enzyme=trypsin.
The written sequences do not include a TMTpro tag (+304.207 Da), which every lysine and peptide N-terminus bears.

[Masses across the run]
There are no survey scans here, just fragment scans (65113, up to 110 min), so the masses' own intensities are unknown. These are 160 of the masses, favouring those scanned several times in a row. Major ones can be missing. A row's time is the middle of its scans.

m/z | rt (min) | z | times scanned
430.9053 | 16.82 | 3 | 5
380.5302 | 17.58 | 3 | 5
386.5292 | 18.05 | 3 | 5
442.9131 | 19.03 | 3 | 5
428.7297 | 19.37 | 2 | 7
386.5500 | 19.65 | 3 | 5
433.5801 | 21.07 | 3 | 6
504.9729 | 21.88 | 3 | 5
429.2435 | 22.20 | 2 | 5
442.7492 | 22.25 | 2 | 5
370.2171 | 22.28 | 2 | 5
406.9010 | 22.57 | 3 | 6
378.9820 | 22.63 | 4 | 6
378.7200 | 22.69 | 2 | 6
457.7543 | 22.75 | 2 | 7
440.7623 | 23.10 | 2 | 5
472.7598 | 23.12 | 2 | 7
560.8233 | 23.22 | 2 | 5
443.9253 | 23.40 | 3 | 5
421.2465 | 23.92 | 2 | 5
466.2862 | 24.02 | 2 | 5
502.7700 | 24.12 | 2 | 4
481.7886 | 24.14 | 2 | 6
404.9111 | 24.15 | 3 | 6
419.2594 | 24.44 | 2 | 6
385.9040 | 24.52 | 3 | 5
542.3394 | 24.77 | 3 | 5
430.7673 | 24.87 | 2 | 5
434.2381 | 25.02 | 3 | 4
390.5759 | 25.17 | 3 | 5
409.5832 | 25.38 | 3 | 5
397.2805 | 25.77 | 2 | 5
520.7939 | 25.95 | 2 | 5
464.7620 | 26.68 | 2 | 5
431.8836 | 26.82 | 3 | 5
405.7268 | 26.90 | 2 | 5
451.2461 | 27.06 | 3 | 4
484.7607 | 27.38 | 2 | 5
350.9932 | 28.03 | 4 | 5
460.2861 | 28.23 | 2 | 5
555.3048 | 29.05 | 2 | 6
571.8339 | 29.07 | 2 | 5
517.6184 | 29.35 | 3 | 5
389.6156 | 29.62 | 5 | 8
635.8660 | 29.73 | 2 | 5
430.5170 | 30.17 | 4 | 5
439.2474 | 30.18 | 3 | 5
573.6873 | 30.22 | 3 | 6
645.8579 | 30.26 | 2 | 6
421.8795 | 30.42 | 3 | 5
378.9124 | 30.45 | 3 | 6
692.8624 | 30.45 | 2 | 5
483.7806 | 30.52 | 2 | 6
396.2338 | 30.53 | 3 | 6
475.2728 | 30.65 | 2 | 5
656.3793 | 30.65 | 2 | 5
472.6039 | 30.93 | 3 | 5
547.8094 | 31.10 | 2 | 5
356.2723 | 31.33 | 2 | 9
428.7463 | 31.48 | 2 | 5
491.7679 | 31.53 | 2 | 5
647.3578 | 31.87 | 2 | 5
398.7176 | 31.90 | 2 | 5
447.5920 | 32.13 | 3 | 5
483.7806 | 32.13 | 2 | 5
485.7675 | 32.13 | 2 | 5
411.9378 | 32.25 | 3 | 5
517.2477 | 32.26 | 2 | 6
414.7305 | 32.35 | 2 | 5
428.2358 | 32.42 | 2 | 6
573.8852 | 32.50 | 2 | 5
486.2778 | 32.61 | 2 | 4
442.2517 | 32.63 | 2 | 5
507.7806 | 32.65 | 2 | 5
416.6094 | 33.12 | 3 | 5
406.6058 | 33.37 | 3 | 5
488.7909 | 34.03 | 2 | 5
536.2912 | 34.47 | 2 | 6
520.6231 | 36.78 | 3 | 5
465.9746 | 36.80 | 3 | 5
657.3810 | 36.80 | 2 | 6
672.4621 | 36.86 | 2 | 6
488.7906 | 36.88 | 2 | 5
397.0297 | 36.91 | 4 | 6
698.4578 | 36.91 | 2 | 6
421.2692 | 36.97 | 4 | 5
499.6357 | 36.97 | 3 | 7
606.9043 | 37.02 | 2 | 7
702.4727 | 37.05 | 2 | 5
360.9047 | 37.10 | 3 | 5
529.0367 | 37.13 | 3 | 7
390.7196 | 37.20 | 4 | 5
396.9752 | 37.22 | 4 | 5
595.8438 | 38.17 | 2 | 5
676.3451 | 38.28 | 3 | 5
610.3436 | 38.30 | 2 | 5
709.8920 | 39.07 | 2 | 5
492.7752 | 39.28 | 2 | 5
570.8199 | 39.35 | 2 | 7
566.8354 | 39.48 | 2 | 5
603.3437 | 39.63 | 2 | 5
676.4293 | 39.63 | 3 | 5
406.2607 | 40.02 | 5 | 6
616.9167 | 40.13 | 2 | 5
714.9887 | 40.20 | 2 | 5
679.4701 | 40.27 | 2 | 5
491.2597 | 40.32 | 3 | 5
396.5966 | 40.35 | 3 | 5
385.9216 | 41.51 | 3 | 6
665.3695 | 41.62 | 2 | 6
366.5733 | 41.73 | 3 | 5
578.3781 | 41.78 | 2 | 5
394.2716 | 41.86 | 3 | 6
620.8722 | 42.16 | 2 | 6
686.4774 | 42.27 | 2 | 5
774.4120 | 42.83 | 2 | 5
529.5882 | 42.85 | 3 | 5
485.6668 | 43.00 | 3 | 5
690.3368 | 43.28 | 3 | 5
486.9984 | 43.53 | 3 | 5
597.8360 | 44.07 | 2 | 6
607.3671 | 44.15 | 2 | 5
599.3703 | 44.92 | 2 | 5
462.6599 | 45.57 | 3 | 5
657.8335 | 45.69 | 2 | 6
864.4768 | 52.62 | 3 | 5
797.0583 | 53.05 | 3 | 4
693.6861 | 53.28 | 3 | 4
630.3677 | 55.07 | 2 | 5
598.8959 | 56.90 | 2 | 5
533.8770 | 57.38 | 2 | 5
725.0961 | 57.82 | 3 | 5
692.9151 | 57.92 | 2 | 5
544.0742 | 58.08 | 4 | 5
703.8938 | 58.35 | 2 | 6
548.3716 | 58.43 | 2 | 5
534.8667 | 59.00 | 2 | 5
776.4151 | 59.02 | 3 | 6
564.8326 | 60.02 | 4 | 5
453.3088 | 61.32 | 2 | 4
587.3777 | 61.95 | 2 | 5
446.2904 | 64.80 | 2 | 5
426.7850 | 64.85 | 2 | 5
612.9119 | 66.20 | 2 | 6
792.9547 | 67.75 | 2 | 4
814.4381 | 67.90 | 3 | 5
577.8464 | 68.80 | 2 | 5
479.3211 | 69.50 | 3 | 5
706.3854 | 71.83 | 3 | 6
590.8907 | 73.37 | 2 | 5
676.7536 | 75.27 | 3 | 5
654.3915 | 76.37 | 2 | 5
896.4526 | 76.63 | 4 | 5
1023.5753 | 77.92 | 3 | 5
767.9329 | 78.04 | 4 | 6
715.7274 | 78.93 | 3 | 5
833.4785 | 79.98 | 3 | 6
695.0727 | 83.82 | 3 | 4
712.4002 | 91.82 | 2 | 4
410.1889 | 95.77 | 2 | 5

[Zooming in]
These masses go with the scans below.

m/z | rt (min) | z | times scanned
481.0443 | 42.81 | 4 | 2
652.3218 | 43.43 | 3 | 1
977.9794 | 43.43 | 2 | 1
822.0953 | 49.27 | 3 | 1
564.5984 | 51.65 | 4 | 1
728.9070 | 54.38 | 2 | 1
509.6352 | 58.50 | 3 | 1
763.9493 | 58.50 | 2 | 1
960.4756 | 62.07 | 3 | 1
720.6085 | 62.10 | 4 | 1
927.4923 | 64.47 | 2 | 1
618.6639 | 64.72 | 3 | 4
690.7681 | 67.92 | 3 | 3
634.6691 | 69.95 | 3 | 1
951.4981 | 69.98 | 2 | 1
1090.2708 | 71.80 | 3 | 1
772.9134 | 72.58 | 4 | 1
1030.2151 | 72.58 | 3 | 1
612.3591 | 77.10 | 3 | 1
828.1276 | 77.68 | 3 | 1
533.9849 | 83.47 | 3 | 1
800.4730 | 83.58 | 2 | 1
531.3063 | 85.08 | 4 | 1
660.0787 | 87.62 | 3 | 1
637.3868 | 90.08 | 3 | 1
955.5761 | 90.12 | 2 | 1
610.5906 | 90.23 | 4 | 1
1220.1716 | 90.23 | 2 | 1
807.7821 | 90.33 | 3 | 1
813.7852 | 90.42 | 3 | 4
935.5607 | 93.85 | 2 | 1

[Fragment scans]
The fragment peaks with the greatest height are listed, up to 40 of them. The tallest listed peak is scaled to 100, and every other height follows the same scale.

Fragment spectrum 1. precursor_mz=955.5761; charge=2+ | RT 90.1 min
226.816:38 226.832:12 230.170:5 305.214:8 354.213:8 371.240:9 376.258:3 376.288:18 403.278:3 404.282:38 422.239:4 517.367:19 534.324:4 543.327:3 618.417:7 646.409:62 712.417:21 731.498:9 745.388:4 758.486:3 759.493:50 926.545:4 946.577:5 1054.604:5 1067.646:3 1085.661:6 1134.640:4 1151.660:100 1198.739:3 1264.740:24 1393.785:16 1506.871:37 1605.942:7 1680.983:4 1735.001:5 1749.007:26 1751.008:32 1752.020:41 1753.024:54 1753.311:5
Suggested sequence: VLEIPQTLPMLPVR
ID confidence: very high, 99%
Ion assignments: whole tag 305.21, y3-17 354.21, y3 371.24, a1 376.29, b1 404.28, b2 517.37, a3 618.42, b3 646.41, y6 712.42, a4 731.50, b4 759.49, y8 926.55, parent-18(2+) 946.58, y9 1054.60, b7-18 1067.65, b7 1085.66, y10-17 1134.64, y10 1151.66, b8 1198.74, y11 1264.74, y12 1393.79, y13 1506.87

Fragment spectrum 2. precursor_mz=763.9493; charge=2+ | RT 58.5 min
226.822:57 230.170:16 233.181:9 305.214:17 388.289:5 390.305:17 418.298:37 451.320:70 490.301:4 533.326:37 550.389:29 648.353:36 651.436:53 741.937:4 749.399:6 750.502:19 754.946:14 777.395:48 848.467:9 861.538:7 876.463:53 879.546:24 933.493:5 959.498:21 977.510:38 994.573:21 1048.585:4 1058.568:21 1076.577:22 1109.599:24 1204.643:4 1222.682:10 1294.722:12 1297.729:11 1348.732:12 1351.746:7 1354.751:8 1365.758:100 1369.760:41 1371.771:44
Suggested sequence: IDDEVTVK
ID confidence: very high, 99%
Ion assignments: whole tag 305.21, a1 390.31, b1 418.30, y1 451.32, b2 533.33, y2 550.39, b3 648.35, y3 651.44, a4 749.40, y4 750.50, parent-18(2+) 754.95, b4 777.40, a5 848.47, y5-18 861.54, b5 876.46, y5 879.55, b6-18 959.50, b6 977.51, y6 994.57, a7 1048.59, b7-18 1058.57, b7 1076.58, y7 1109.60

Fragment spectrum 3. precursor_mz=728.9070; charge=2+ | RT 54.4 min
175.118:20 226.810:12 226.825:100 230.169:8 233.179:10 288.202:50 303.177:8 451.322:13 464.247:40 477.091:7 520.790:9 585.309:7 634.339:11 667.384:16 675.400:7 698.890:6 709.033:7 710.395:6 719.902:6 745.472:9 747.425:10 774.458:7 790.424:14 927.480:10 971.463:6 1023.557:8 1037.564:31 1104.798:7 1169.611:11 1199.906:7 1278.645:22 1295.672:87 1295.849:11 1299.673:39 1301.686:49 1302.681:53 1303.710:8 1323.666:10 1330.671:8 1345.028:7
Suggested sequence: EAEIHGIDLR
ID confidence: very high, 98%
Ion assignments: y1 175.12, y2 288.20, b8(2+) 585.31, b3 634.34, y6 710.40, parent-18(2+) 719.90, b4 747.43, y9 1023.56, b8 1169.61

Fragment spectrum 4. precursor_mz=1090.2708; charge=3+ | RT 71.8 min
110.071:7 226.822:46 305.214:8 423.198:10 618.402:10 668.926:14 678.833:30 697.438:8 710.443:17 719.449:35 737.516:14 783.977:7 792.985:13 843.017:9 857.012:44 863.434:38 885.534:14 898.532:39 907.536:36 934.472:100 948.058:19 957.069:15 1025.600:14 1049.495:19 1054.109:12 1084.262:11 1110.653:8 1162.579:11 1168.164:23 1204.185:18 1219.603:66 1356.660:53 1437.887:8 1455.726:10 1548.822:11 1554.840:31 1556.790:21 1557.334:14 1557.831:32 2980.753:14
Suggested sequence: KLGLTNTTFQTVHGLDAPGQFSTAR
ID confidence: very high, 99%
Ion assignments: H immonium 110.07, whole tag 305.21, int HGLD 423.20, b6(2+) 618.40, b7(2+) 668.93, y13(2+) 678.83, b8-18(2+) 710.44, b8(2+) 719.45, b1 737.52, b9-18(2+) 783.98, b9(2+) 792.99, b10(2+) 857.01, y8 863.43, b11-18(2+) 898.53, b11(2+) 907.54, y9 934.47, b12-18(2+) 948.06, b12(2+) 957.07, b13(2+) 1025.60, y10 1049.50, b14(2+) 1054.11, parent-18(3+) 1084.26, b15(2+) 1110.65, y11 1162.58, b16(2+) 1168.16, y12 1219.60, y13 1356.66, b8 1437.89, y14 1455.73, y15 1556.79

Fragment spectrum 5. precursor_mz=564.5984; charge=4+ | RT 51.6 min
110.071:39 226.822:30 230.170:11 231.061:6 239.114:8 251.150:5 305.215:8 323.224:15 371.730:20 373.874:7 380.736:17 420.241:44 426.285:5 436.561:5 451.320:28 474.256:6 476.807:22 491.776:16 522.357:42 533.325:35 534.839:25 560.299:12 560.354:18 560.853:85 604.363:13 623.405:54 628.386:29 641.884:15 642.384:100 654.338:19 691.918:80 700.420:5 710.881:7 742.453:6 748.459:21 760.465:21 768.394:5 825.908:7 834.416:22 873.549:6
Suggested sequence: KNTPAYVIHTAK
ID confidence: very high, 99%
Ion assignments: H immonium 110.07, int HT 239.11, int IH 251.15, whole tag 305.22, y4-18(2+) 371.73, y4(2+) 380.74, b2(2+) 426.29, y1 451.32, b3(2+) 476.81, y2 522.36, b5(2+) 560.85, y3 623.41, b6(2+) 642.38, b7(2+) 691.92, y4-18 742.45, b8(2+) 748.46, y4 760.47, y5 873.55

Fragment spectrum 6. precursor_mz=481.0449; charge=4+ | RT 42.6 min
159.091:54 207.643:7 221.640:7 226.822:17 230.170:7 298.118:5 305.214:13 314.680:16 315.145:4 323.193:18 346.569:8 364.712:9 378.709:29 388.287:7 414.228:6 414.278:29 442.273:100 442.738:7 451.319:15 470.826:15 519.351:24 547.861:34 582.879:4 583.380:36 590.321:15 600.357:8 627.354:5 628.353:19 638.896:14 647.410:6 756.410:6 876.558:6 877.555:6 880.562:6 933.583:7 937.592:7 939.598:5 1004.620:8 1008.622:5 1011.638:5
Suggested sequence: HWQAGPGKK
ID confidence: very high, 99%
Ion assignments: W immonium 159.09, b1(2+) 221.64, whole tag 305.21, b2(2+) 314.68, int WQ 315.15, y4(3+) 346.57, b3(2+) 378.71, b4(2+) 414.23, a1 414.28, b1 442.27, b5(2+) 442.74, y1 451.32, y3(2+) 470.83, y4(2+) 519.35, y5(2+) 547.86, y6(2+) 583.38, a2 600.36, b2 628.35, y7-17(2+) 638.90, y7(2+) 647.41, b3 756.41

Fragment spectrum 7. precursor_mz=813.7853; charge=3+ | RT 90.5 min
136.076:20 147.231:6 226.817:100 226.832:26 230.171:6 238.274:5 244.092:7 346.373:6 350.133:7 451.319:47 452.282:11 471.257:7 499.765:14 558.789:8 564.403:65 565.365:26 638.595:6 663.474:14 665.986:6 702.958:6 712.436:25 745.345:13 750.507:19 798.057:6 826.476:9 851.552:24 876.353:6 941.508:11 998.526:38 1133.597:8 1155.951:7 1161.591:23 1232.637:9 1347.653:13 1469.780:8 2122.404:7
Suggested sequence: FLFNN(+0.98)GYADQITSVLK
ID confidence: very high, 99%
Ion assignments: Y immonium 136.08, int DQ 244.09, int YAD 350.13, y1 451.32, b1 452.28, y2 564.40, b2 565.37, y3 663.47, b3 712.44, y4 750.51, b4 826.48, y5 851.55, b5 941.51, b6 998.53, a7 1133.60, b7 1161.59, b8 1232.64, b9 1347.65

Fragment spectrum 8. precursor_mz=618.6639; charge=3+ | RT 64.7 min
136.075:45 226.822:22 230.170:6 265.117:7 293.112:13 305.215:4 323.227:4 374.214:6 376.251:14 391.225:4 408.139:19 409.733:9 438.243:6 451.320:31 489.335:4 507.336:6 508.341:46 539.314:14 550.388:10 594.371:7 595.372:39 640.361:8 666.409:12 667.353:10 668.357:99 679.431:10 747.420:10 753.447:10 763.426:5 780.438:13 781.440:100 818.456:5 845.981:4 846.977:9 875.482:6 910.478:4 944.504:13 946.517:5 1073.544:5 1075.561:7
Suggested sequence: AYEIYEDASGK
ID confidence: very high, 99%
Ion assignments: Y immonium 136.08, int YE-28 265.12, int YE 293.11, whole tag 305.22, b1 376.25, y5(2+) 391.23, int YED 408.14, y1 451.32, y2 508.34, b2 539.31, y3 595.37, a3 640.36, y4 666.41, b3 668.36, a4 753.45, b4-18 763.43, b4 781.44, y6 910.48, b5 944.50, b6 1073.54
Probably mixed in: ALEEAGAEVEVK, charge 3, m/z 618.35; its peaks: b2 489.34, y2 550.39, y3 679.43, b4 747.42, b5 818.46, b6 875.48, b7 946.52, b8 1075.56

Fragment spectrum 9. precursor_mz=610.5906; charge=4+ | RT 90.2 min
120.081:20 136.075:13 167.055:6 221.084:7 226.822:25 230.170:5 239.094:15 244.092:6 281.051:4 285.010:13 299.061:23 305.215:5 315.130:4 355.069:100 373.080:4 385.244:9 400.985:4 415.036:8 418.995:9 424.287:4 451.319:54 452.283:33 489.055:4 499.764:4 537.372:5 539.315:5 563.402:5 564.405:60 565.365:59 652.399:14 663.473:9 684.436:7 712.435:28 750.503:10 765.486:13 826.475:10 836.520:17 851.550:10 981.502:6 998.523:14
Same neutral mass as scan 7, at another charge and at about the same time. Shared peaks include that scan's b3, b4, b6, y1, y2, y3, y4 and y5.
Suggested sequence: FLFNN(+0.98)GYADQITSVLK
ID confidence: high, 95%
Ion assignments: F immonium 120.08, Y immonium 136.08, int DQ 244.09, whole tag 305.22, int ADQ 315.13, a1 424.29, y1 451.32, b1 452.28, a2 537.37, y2 564.41, b2 565.37, y3 663.47, a3 684.44, b3 712.44, y4 750.50, b4 826.48, y5 851.55, b6-17 981.50, b6 998.52

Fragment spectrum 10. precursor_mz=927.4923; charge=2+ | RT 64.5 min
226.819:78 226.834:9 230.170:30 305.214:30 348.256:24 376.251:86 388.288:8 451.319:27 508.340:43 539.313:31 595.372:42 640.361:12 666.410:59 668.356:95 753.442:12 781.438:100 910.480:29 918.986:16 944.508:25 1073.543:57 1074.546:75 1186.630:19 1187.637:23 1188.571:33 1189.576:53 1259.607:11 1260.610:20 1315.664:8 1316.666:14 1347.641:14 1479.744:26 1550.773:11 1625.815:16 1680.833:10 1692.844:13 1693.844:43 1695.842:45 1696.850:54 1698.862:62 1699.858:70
Same neutral mass as scan 8, at another charge and at about the same time. Shared peaks include that scan's b4, b5, b6, y1, y2, y3, y4 and y6.
Suggested sequence: AYEIYEDASGK
ID confidence: very high, 99%
Ion assignments: whole tag 305.21, a1 348.26, b1 376.25, y1 451.32, y2 508.34, b2 539.31, y3 595.37, a3 640.36, y4 666.41, b3 668.36, a4 753.44, b4 781.44, y6 910.48, parent-17(2+) 918.99, b5 944.51, b6 1073.54, b6 M+1 1074.55, y8 1186.63, y8 M+1 1187.64, b7 1188.57, b8 1259.61, y9 1315.66

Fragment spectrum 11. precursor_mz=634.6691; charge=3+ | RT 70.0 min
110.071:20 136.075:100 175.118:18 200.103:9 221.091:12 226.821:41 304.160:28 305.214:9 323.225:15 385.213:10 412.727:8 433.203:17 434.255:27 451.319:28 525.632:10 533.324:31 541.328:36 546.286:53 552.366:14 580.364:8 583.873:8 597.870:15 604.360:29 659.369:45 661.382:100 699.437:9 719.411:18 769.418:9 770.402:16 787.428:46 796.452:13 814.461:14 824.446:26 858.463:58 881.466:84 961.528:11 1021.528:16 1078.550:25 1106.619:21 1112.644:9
Suggested sequence: EVAGYGYAQIIEER
ID confidence: very high, 99%
Ion assignments: Y immonium 136.08, y1 175.12, int AQ 200.10, int GY 221.09, y2 304.16, whole tag 305.21, y6-18(2+) 385.21, y3 433.20, b1 434.26, b2 533.32, y4 546.29, b3 604.36, y5 659.37, b4 661.38, y6-18 769.42, y6-17 770.40, y6 787.43, a5 796.45, b5 824.45, y7 858.46, b6 881.47, y8 1021.53, y9 1078.55

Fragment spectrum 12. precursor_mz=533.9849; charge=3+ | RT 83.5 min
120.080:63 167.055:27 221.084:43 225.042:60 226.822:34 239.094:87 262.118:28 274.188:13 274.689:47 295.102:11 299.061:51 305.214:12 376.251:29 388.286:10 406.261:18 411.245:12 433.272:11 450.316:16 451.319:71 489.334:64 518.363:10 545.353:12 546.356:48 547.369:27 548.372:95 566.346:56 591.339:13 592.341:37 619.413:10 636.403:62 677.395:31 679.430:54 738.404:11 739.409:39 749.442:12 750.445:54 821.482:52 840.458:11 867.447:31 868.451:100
Suggested sequence: TWFELAPK
ID confidence: very high, 99%
Ion assignments: F immonium 120.08, y2(2+) 274.69, whole tag 305.21, b1 406.26, y1 451.32, y2 548.37, b2 592.34, y3 619.41, b3 739.41, a4 840.46, b4 868.45

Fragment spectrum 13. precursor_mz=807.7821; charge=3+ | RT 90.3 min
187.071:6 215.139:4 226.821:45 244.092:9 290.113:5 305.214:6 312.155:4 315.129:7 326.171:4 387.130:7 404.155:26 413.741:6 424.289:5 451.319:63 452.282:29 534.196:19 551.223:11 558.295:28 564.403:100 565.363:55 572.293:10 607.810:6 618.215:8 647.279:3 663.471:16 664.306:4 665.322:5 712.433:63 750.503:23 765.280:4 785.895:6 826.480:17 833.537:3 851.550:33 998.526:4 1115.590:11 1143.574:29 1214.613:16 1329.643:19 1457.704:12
Against scan 9, this peptide measures about 18.01 Da lighter. Recurring here: scan 9's b2, b3, b4, y1, y2, y3, y4 and y5.
Suggested sequence: FLFNN(-17.03)GYADQITSVLK
ID confidence: moderate, 70%
Other possibilities: another sequence or form (very low, 30%)
Ion assignments: int AD 187.07, int IT 215.14, int DQ 244.09, whole tag 305.21, int ADQ 315.13, a1 424.29, y1 451.32, b1 452.28, y2 564.40, b2 565.36, y3 663.47, b3 712.43, y4 750.50, b4 826.48, y5-18 833.54, y5 851.55, b7 1143.57, b8 1214.61, b9 1329.64, b10 1457.70

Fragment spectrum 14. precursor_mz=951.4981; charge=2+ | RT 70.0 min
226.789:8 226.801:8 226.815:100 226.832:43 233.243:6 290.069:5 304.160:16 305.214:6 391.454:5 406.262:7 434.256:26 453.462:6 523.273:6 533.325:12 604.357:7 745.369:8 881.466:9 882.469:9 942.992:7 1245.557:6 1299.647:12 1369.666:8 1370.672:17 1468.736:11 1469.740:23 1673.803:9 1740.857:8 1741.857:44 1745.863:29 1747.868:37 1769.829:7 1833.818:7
Same neutral mass as scan 11, in a different charge state and at about the same time. The peaks in common include that scan's b1, b2, b3, b6 and y2.
Suggested sequence: EVAGYGYAQIIEER
ID confidence: high, 90%
Ion assignments: y2 304.16, whole tag 305.21, a1 406.26, b1 434.26, b2 533.33, b3 604.36, b6 881.47, b6 M+1 882.47, parent-17(2+) 942.99, y12 1369.67, y13 1468.74

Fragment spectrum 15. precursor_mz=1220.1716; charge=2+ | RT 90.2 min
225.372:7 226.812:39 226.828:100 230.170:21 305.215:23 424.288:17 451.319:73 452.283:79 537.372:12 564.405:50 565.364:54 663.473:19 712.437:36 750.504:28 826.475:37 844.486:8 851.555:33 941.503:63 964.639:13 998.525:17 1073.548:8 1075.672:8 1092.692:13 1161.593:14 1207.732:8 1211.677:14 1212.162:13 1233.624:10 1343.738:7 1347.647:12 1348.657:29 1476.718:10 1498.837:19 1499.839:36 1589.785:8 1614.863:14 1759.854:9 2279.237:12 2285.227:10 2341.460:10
The same neutral mass as scan 9, at another charge and at about the same time. The peaks in common include scan 9's b3, b4, b6, y1, y2, y3, y4 and y5.
Suggested sequence: FLFNN(+0.98)GYADQITSVLK
ID confidence: very high, 99%
Ion assignments: whole tag 305.22, a1 424.29, y1 451.32, b1 452.28, a2 537.37, y2 564.41, b2 565.36, y3 663.47, b3 712.44, y4 750.50, b4 826.48, y5 851.56, b5 941.50, y6 964.64, b6 998.53, y7-17 1075.67, y7 1092.69, b7 1161.59, y8 1207.73, parent-17(2+) 1211.68, b9 1347.65, y11 1498.84, b13-17 1759.85

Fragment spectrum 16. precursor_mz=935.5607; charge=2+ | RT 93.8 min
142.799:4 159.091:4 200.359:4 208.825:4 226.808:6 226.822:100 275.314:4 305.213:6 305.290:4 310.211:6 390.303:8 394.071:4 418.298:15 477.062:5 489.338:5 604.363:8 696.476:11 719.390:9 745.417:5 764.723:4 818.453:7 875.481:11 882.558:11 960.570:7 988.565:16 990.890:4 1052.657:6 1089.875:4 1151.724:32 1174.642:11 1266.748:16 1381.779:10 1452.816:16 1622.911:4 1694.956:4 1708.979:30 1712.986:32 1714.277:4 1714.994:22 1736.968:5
Suggested sequence: LADDVGIWPLVVIR
ID confidence: very high, 99%
Ion assignments: W immonium 159.09, whole tag 305.21, int PLV 310.21, a1 390.30, b1 418.30, b2 489.34, b3 604.36, y6 696.48, b4 719.39, b5 818.45, b6 875.48, y7 882.56, a7 960.57, b7 988.57, y9 1052.66, y10 1151.72, b8 1174.64, y11 1266.75, y12 1381.78, y13 1452.82

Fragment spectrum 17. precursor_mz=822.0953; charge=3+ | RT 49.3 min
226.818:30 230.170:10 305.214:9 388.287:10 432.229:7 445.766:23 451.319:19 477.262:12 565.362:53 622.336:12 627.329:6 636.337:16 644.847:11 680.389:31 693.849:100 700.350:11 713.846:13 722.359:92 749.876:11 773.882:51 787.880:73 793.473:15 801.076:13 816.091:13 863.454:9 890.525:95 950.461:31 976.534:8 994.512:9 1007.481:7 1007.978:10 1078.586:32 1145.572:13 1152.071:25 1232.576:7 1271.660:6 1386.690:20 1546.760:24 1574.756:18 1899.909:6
Suggested sequence: GDRTEIGTHDGMPLDNK
ID confidence: very high, 99%
Ion assignments: whole tag 305.21, b5(2+) 432.23, y5(2+) 445.77, y1 451.32, b2 477.26, y2 565.36, b9-18(2+) 627.33, b9(2+) 636.34, y3 680.39, b10(2+) 693.85, b11-17(2+) 713.85, b11(2+) 722.36, b12(2+) 787.88, y4 793.47, parent-18(3+) 816.09, b5 863.45, y5 890.53, b15(2+) 950.46, b6 976.53, y15(2+) 994.51, b16(2+) 1007.48, b16(2+) M+1 1007.98, y7 1078.59, b9 1271.66, b10 1386.69, a12 1546.76, b12 1574.76, b15 1899.91

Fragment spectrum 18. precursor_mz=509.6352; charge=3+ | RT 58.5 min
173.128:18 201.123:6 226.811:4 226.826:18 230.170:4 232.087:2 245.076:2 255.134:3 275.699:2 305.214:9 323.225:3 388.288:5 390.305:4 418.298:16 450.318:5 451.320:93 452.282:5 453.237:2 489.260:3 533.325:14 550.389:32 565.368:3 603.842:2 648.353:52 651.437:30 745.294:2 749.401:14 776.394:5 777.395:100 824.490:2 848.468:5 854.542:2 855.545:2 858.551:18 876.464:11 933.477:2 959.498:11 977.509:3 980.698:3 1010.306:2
The same neutral mass as scan 2, at another charge and at about the same time. The peaks in common include scan 2's b2, b3, b4, b5, b6, y1, y2 and y3.
Suggested sequence: IDDEVTVK
ID confidence: very high, 99%
Ion assignments: int VT-28 173.13, int VT 201.12, int DE 245.08, y2(2+) 275.70, whole tag 305.21, a1 390.31, b1 418.30, y1 451.32, b2 533.33, y2 550.39, b3 648.35, y3 651.44, a4 749.40, b4 777.40, a5 848.47, b5 876.46, b6-18 959.50, b6 977.51

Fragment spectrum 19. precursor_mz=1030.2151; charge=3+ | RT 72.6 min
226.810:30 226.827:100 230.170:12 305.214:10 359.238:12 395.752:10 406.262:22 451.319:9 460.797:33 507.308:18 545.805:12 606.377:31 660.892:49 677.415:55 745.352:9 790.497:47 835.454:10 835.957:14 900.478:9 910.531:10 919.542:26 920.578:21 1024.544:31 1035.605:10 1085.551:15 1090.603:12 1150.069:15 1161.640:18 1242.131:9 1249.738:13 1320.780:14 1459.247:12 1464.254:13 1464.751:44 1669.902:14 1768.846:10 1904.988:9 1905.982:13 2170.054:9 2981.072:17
Suggested sequence: TTVAIEGGGAEESFDATIDKEAIR
ID confidence: very high, 99%
Ion assignments: whole tag 305.21, y3 359.24, b1 406.26, y5(2+) 460.80, b2 507.31, b3 606.38, y9(2+) 660.89, b4 677.42, b5 790.50, y12(2+) 835.45, y12(2+) M+1 835.96, b6 919.54, y5 920.58, parent-17(3+) 1024.54, y6 1035.61, y18(2+) 1085.55, b9 1090.60, y19(2+) 1150.07, b10 1161.64, y21(2+) 1242.13, y8 1249.74, y9 1320.78, y12 1669.90, b15 1768.85

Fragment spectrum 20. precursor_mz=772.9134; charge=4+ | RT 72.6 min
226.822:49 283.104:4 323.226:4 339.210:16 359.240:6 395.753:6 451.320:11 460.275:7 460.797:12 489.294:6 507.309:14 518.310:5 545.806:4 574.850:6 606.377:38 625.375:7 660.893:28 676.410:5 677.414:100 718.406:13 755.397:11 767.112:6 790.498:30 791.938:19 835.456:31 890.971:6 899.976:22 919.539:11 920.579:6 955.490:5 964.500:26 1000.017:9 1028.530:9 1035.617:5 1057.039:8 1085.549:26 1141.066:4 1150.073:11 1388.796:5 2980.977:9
The same neutral mass as scan 19, at another charge and at about the same time. Recurring here: scan 19's y3, y5, y5(2+), y6, y9(2+), y12(2+), y18(2+) and y19(2+).
Suggested sequence: TTVAIEGGGAEESFDATIDKEAIR
ID confidence: very high, 99%
Ion assignments: y3 359.24, y5(2+) 460.80, b2-18 489.29, b2 507.31, y6(2+) 518.31, y7(2+) 574.85, b3 606.38, y8(2+) 625.38, y9(2+) 660.89, b4 677.41, y10(2+) 718.41, b5 790.50, y11(2+) 791.94, y12(2+) 835.46, y13-18(2+) 890.97, y13(2+) 899.98, b6 919.54, y5 920.58, y14-18(2+) 955.49, y14(2+) 964.50, y15(2+) 1000.02, y16(2+) 1028.53, y6 1035.62, y17(2+) 1057.04, y18(2+) 1085.55, y19-18(2+) 1141.07, y19(2+) 1150.07

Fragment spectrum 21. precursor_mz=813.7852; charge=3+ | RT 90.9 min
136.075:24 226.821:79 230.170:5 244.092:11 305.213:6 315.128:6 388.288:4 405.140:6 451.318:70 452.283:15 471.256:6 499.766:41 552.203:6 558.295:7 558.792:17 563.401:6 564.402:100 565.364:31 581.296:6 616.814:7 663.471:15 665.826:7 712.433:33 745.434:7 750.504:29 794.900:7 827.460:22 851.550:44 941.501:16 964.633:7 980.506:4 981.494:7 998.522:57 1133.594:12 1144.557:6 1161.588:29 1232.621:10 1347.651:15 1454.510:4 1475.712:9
Same precursor as scan 7 and at about the same time. A modification may sit on another residue here, which would move the fragments between the two sites. The peaks in common include scan 7's b7, b8, b9, y1, y2, y3, y4 and y5.
Suggested sequence: FLFN(+0.98)NGYADQITSVLK
ID confidence: high, 95%
Ion assignments: Y immonium 136.08, int DQ 244.09, whole tag 305.21, int ADQ 315.13, y1 451.32, b1 452.28, y2 564.40, b2 565.36, y3 663.47, b3 712.43, y4 750.50, b4 827.46, y5 851.55, b5 941.50, y6 964.63, b6-18 980.51, b6-17 981.49, b6 998.52, a7 1133.59, b7-17 1144.56, b7 1161.59, b8 1232.62, b9 1347.65, b10 1475.71

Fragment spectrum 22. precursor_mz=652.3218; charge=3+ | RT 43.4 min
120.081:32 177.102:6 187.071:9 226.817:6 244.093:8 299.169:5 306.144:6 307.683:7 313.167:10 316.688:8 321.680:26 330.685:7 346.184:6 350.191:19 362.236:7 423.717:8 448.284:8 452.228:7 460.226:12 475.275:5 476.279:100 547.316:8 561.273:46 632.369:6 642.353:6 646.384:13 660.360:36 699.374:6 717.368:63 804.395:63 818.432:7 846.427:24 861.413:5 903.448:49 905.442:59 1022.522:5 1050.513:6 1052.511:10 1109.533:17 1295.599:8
Suggested sequence: GNPSGEGFTSGVTNNGR
ID confidence: very high, 99%
Ion assignments: F immonium 120.08, int GE 187.07, int GEG 244.09, int GFT 306.14, y3 346.18, b1 362.24, a2 448.28, y4 460.23, b2 476.28, y5 561.27, a4 632.37, b4-18 642.35, b4 660.36, b5-18 699.37, y7 717.37, y8 804.40, a6 818.43, b6 846.43, b7 903.45, y9 905.44, a8 1022.52, b8 1050.51, y10 1052.51, y11 1109.53

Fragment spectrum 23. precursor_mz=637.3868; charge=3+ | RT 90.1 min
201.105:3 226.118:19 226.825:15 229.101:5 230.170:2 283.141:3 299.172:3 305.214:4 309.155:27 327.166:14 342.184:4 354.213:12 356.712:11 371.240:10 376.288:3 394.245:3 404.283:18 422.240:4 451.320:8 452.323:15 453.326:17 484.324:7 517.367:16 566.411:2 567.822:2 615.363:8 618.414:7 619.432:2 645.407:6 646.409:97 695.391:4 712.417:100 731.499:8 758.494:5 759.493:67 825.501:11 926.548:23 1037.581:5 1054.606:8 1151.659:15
Same neutral mass as scan 1, at another charge and at about the same time. The peaks in common include scan 1's b2, b3, b4, y3, y6, y8, y9 and y10.
Suggested sequence: VLEIPQTLPMLPVR
ID confidence: very high, 99%
Ion assignments: int PM-28 201.11, int PQ 226.12, int PM 229.10, whole tag 305.21, int PQT-18 309.16, int PQT 327.17, int LPM 342.18, y3-17 354.21, y6(2+) 356.71, y3 371.24, a1 376.29, b1 404.28, y4 484.32, b2 517.37, y10-17(2+) 567.82, y5 615.36, a3 618.41, b3 646.41, y6-17 695.39, y6 712.42, a4 731.50, b4 759.49, y7 825.50, y8 926.55, y9-17 1037.58, y9 1054.61, y10 1151.66

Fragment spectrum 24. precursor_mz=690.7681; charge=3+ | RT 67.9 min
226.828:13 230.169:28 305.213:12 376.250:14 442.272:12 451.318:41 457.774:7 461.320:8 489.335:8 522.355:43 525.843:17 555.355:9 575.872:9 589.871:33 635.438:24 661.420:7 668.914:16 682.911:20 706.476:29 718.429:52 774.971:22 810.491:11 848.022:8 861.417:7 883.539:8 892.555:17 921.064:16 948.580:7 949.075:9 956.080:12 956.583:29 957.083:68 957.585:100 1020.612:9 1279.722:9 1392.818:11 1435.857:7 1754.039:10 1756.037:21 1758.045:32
Suggested sequence: ALKEQWAIAK
ID confidence: very high, 99%
Ion assignments: whole tag 305.21, b1 376.25, y1 451.32, b3(2+) 461.32, b2 489.34, y2 522.36, b4(2+) 525.84, b5(2+) 589.87, y3 635.44, b6(2+) 682.91, y4 706.48, b7(2+) 718.43, b8(2+) 774.97, b9(2+) 810.49, y9(2+) 848.02, y5 892.56, y6 1020.61, b7 1435.86

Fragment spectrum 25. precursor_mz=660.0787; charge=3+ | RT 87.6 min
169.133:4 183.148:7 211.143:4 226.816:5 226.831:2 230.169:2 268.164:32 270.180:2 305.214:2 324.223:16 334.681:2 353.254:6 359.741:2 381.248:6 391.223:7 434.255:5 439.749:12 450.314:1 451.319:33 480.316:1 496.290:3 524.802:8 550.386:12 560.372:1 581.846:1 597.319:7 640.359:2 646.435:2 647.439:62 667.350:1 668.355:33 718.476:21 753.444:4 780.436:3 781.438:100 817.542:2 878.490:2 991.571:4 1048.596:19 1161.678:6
Suggested sequence: EYALPIGLVAPVK
ID confidence: very high, 99%
Ion assignments: int LP-28 183.15, int LP 211.14, int PIG 268.16, int GLV 270.18, whole tag 305.21, y3(2+) 324.22, y4(2+) 359.74, int LPIG 381.25, b1 434.26, y1 451.32, int PIGLV 480.32, y2 550.39, b2 597.32, a3 640.36, y3 647.44, b3 668.36, y4 718.48, a4 753.44, b4 781.44, y5 817.54, b5 878.49, b6 991.57, b7 1048.60, b8 1161.68

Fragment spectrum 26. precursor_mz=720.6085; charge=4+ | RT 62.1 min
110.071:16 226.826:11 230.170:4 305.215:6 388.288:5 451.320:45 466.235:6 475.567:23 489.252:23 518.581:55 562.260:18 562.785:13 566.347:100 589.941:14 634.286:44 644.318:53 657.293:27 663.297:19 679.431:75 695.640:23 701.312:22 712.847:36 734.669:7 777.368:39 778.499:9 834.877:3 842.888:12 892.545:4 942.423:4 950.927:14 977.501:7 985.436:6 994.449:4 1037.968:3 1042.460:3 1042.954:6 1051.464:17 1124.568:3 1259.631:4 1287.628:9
Suggested sequence: TREGNDFYHEMTDSNVIDK
ID confidence: very high, 99%
Ion assignments: H immonium 110.07, whole tag 305.22, y1 451.32, b9(3+) 475.57, b6(2+) 489.25, b10(3+) 518.58, b11(3+) 562.26, b7(2+) 562.79, y2 566.35, b13(3+) 634.29, b8(2+) 644.32, b14(3+) 663.30, y3 679.43, b15(3+) 701.31, b9(2+) 712.85, b10(2+) 777.37, y4 778.50, b11(2+) 842.89, y5 892.55, b13(2+) 950.93, b6 977.50, b14-18(2+) 985.44, b14(2+) 994.45, b15-18(2+) 1042.46, b15-17(2+) 1042.95, b15(2+) 1051.46, b7 1124.57, a8 1259.63, b8 1287.63

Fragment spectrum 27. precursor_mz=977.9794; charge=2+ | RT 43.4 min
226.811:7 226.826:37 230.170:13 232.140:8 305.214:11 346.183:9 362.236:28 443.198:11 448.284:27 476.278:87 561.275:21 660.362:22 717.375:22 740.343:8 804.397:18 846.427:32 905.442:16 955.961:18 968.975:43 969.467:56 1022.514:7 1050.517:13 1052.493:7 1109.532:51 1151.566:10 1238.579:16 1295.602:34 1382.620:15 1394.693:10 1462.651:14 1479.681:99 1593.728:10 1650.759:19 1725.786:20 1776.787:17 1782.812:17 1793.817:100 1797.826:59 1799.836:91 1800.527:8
Same neutral mass as scan 22, at another charge and at about the same time. Recurring here: that scan's b4, b6, b8, y3, y5, y8, y9 and y11.
Suggested sequence: GNPSGEGFTSGVTNNGR
ID confidence: very high, 99%
Ion assignments: y2 232.14, whole tag 305.21, y3 346.18, b1 362.24, y4-17 443.20, a2 448.28, b2 476.28, y5 561.28, b4 660.36, y15(2+) 740.34, y8 804.40, b6 846.43, y9 905.44, parent-18(2+) 968.98, parent-17(2+) 969.47, b8 1050.52, y11 1109.53, b9 1151.57, y14 1382.62, b12 1394.69, y15-17 1462.65, y15 1479.68, y16 1593.73

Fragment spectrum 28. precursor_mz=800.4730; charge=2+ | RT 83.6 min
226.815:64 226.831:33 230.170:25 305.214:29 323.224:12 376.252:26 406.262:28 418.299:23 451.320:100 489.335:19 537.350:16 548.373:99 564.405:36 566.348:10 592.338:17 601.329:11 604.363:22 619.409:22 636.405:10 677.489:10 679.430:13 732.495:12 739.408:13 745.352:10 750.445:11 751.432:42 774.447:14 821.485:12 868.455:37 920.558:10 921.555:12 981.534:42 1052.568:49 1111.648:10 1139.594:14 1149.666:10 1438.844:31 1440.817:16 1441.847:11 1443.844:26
Same neutral mass as scan 12, at another charge and at about the same time. The peaks in common include that scan's b1, b2, b3, b4, y1, y2 and y3.
Suggested sequence: TWFELAPK
ID confidence: very high, 99%
Ion assignments: whole tag 305.21, b1 406.26, y1 451.32, y2 548.37, b2 592.34, y3 619.41, y4 732.50, b3 739.41, b4 868.46, b5 981.53, b6 1052.57
Probably mixed in: AIFNAVLDK, charge 2, m/z 799.99; its peaks: b2 489.34, y2 566.35, b3 636.41, y3 679.43, b4 750.45, b5 821.49, b6 920.56

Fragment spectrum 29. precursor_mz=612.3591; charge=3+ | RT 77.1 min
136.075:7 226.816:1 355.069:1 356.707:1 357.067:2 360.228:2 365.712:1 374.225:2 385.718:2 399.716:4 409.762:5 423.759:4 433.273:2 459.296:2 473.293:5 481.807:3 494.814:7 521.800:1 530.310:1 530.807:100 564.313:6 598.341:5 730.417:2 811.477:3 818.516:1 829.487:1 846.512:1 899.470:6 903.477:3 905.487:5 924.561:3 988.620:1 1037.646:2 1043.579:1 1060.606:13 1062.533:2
Suggested sequence: GAMPHLLGGLPQIAR
ID confidence: high, 90%
Ion assignments: b5(2+) 399.72, b2 433.27, b3 564.31, y8 811.48, y9 924.56, y10 1037.65

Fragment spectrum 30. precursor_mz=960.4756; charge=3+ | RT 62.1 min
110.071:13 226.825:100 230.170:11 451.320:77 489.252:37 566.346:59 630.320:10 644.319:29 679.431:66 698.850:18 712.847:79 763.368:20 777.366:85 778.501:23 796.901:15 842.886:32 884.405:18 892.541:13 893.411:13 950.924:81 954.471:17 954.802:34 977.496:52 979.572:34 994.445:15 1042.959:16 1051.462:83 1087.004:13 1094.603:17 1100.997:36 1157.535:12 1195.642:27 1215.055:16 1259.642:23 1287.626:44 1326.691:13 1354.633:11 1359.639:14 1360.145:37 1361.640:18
Same neutral mass as scan 26, in a different charge state and at about the same time. Shared peaks include that scan's b13(2+), b14(2+), b15(2+), y1, y2, y3, y4 and y5.
Suggested sequence: TREGNDFYHEMTDSNVIDK
ID confidence: very high, 99%
Ion assignments: H immonium 110.07, y1 451.32, b6(2+) 489.25, y2 566.35, b8(2+) 644.32, y3 679.43, b9(2+) 712.85, b10(2+) 777.37, y4 778.50, y11(2+) 796.90, b11(2+) 842.89, b12-18(2+) 884.41, y5 892.54, b12(2+) 893.41, b13(2+) 950.92, parent-18(3+) 954.47, parent-17(3+) 954.80, b6 977.50, y6 979.57, b14(2+) 994.45, b15-17(2+) 1042.96, b15(2+) 1051.46, y7 1094.60, b16(2+) 1101.00, b17(2+) 1157.54, y8 1195.64, b18(2+) 1215.06, b8 1287.63, y9 1326.69

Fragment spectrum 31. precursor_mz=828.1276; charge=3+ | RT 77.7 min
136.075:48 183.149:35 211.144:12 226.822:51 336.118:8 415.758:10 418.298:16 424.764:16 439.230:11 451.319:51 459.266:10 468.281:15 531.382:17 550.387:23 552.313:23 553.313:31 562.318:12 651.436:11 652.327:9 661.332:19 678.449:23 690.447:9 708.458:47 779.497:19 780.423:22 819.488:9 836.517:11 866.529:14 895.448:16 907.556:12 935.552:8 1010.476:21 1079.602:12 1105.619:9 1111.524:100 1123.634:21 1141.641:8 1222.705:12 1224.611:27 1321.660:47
Suggested sequence: IIFTSSTSVYGDAQGTVK
ID confidence: very high, 99%
Ion assignments: Y immonium 136.08, int YGD 336.12, b1 418.30, y1 451.32, b2 531.38, y2 550.39, y3 651.44, b3 678.45, y4-18 690.45, y4 708.46, b4 779.50, y5-17 819.49, y5 836.52, b5 866.53, y6 907.56, b6-18 935.55, y8 1079.60, b8-18 1123.63, b8 1141.64, b9-18 1222.71

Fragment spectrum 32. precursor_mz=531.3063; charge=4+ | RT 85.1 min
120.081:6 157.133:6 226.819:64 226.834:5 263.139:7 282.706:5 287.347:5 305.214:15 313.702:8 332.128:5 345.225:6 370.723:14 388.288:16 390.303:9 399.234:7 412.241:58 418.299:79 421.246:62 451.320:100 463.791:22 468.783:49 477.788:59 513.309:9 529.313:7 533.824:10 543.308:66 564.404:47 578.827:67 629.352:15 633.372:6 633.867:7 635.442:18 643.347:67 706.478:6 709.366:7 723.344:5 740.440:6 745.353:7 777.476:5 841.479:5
Suggested sequence: AHLNTLMAEMAALK
ID confidence: very high, 99%
Ion assignments: y2(2+) 282.71, whole tag 305.21, b3(2+) 313.70, int MAE 332.13, b4(2+) 370.72, b5-18(2+) 412.24, b5(2+) 421.25, y1 451.32, b6-18(2+) 468.78, b6(2+) 477.79, b2 513.31, b7(2+) 543.31, y2 564.40, b8(2+) 578.83, y3 635.44, b9(2+) 643.35, y4 706.48, b4 740.44, b5 841.48

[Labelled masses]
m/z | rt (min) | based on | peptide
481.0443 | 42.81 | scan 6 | HWQAGPGKK
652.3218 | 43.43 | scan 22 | GNPSGEGFTSGVTNNGR
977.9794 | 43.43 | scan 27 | GNPSGEGFTSGVTNNGR
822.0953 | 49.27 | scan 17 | GDRTEIGTHDGMPLDNK
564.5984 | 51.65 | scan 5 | KNTPAYVIHTAK
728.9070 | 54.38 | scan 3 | EAEIHGIDLR
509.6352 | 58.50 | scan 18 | IDDEVTVK
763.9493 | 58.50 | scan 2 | IDDEVTVK
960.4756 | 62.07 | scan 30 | TREGNDFYHEMTDSNVIDK
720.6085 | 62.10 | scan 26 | TREGNDFYHEMTDSNVIDK
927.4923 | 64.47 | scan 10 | AYEIYEDASGK
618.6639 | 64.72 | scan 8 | AYEIYEDASGK
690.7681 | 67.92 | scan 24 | ALKEQWAIAK
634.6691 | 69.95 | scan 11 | EVAGYGYAQIIEER
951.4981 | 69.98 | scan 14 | EVAGYGYAQIIEER
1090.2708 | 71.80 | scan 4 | KLGLTNTTFQTVHGLDAPGQFSTAR
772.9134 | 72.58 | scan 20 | TTVAIEGGGAEESFDATIDKEAIR
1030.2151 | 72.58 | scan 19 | TTVAIEGGGAEESFDATIDKEAIR
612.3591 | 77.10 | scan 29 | GAMPHLLGGLPQIAR
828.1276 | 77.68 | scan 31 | IIFTSSTSVYGDAQGTVK
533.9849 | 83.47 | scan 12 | TWFELAPK
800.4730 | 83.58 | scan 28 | TWFELAPK
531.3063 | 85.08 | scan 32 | AHLNTLMAEMAALK
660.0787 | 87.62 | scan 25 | EYALPIGLVAPVK
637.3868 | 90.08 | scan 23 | VLEIPQTLPMLPVR
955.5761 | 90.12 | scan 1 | VLEIPQTLPMLPVR
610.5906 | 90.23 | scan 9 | FLFNN(+0.98)GYADQITSVLK
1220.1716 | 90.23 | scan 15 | FLFNN(+0.98)GYADQITSVLK
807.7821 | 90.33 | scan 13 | FLFNN(-17.03)GYADQITSVLK (uncertain)
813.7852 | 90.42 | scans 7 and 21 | FLFNN(+0.98)GYADQITSVLK
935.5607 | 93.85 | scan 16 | LADDVGIWPLVVIR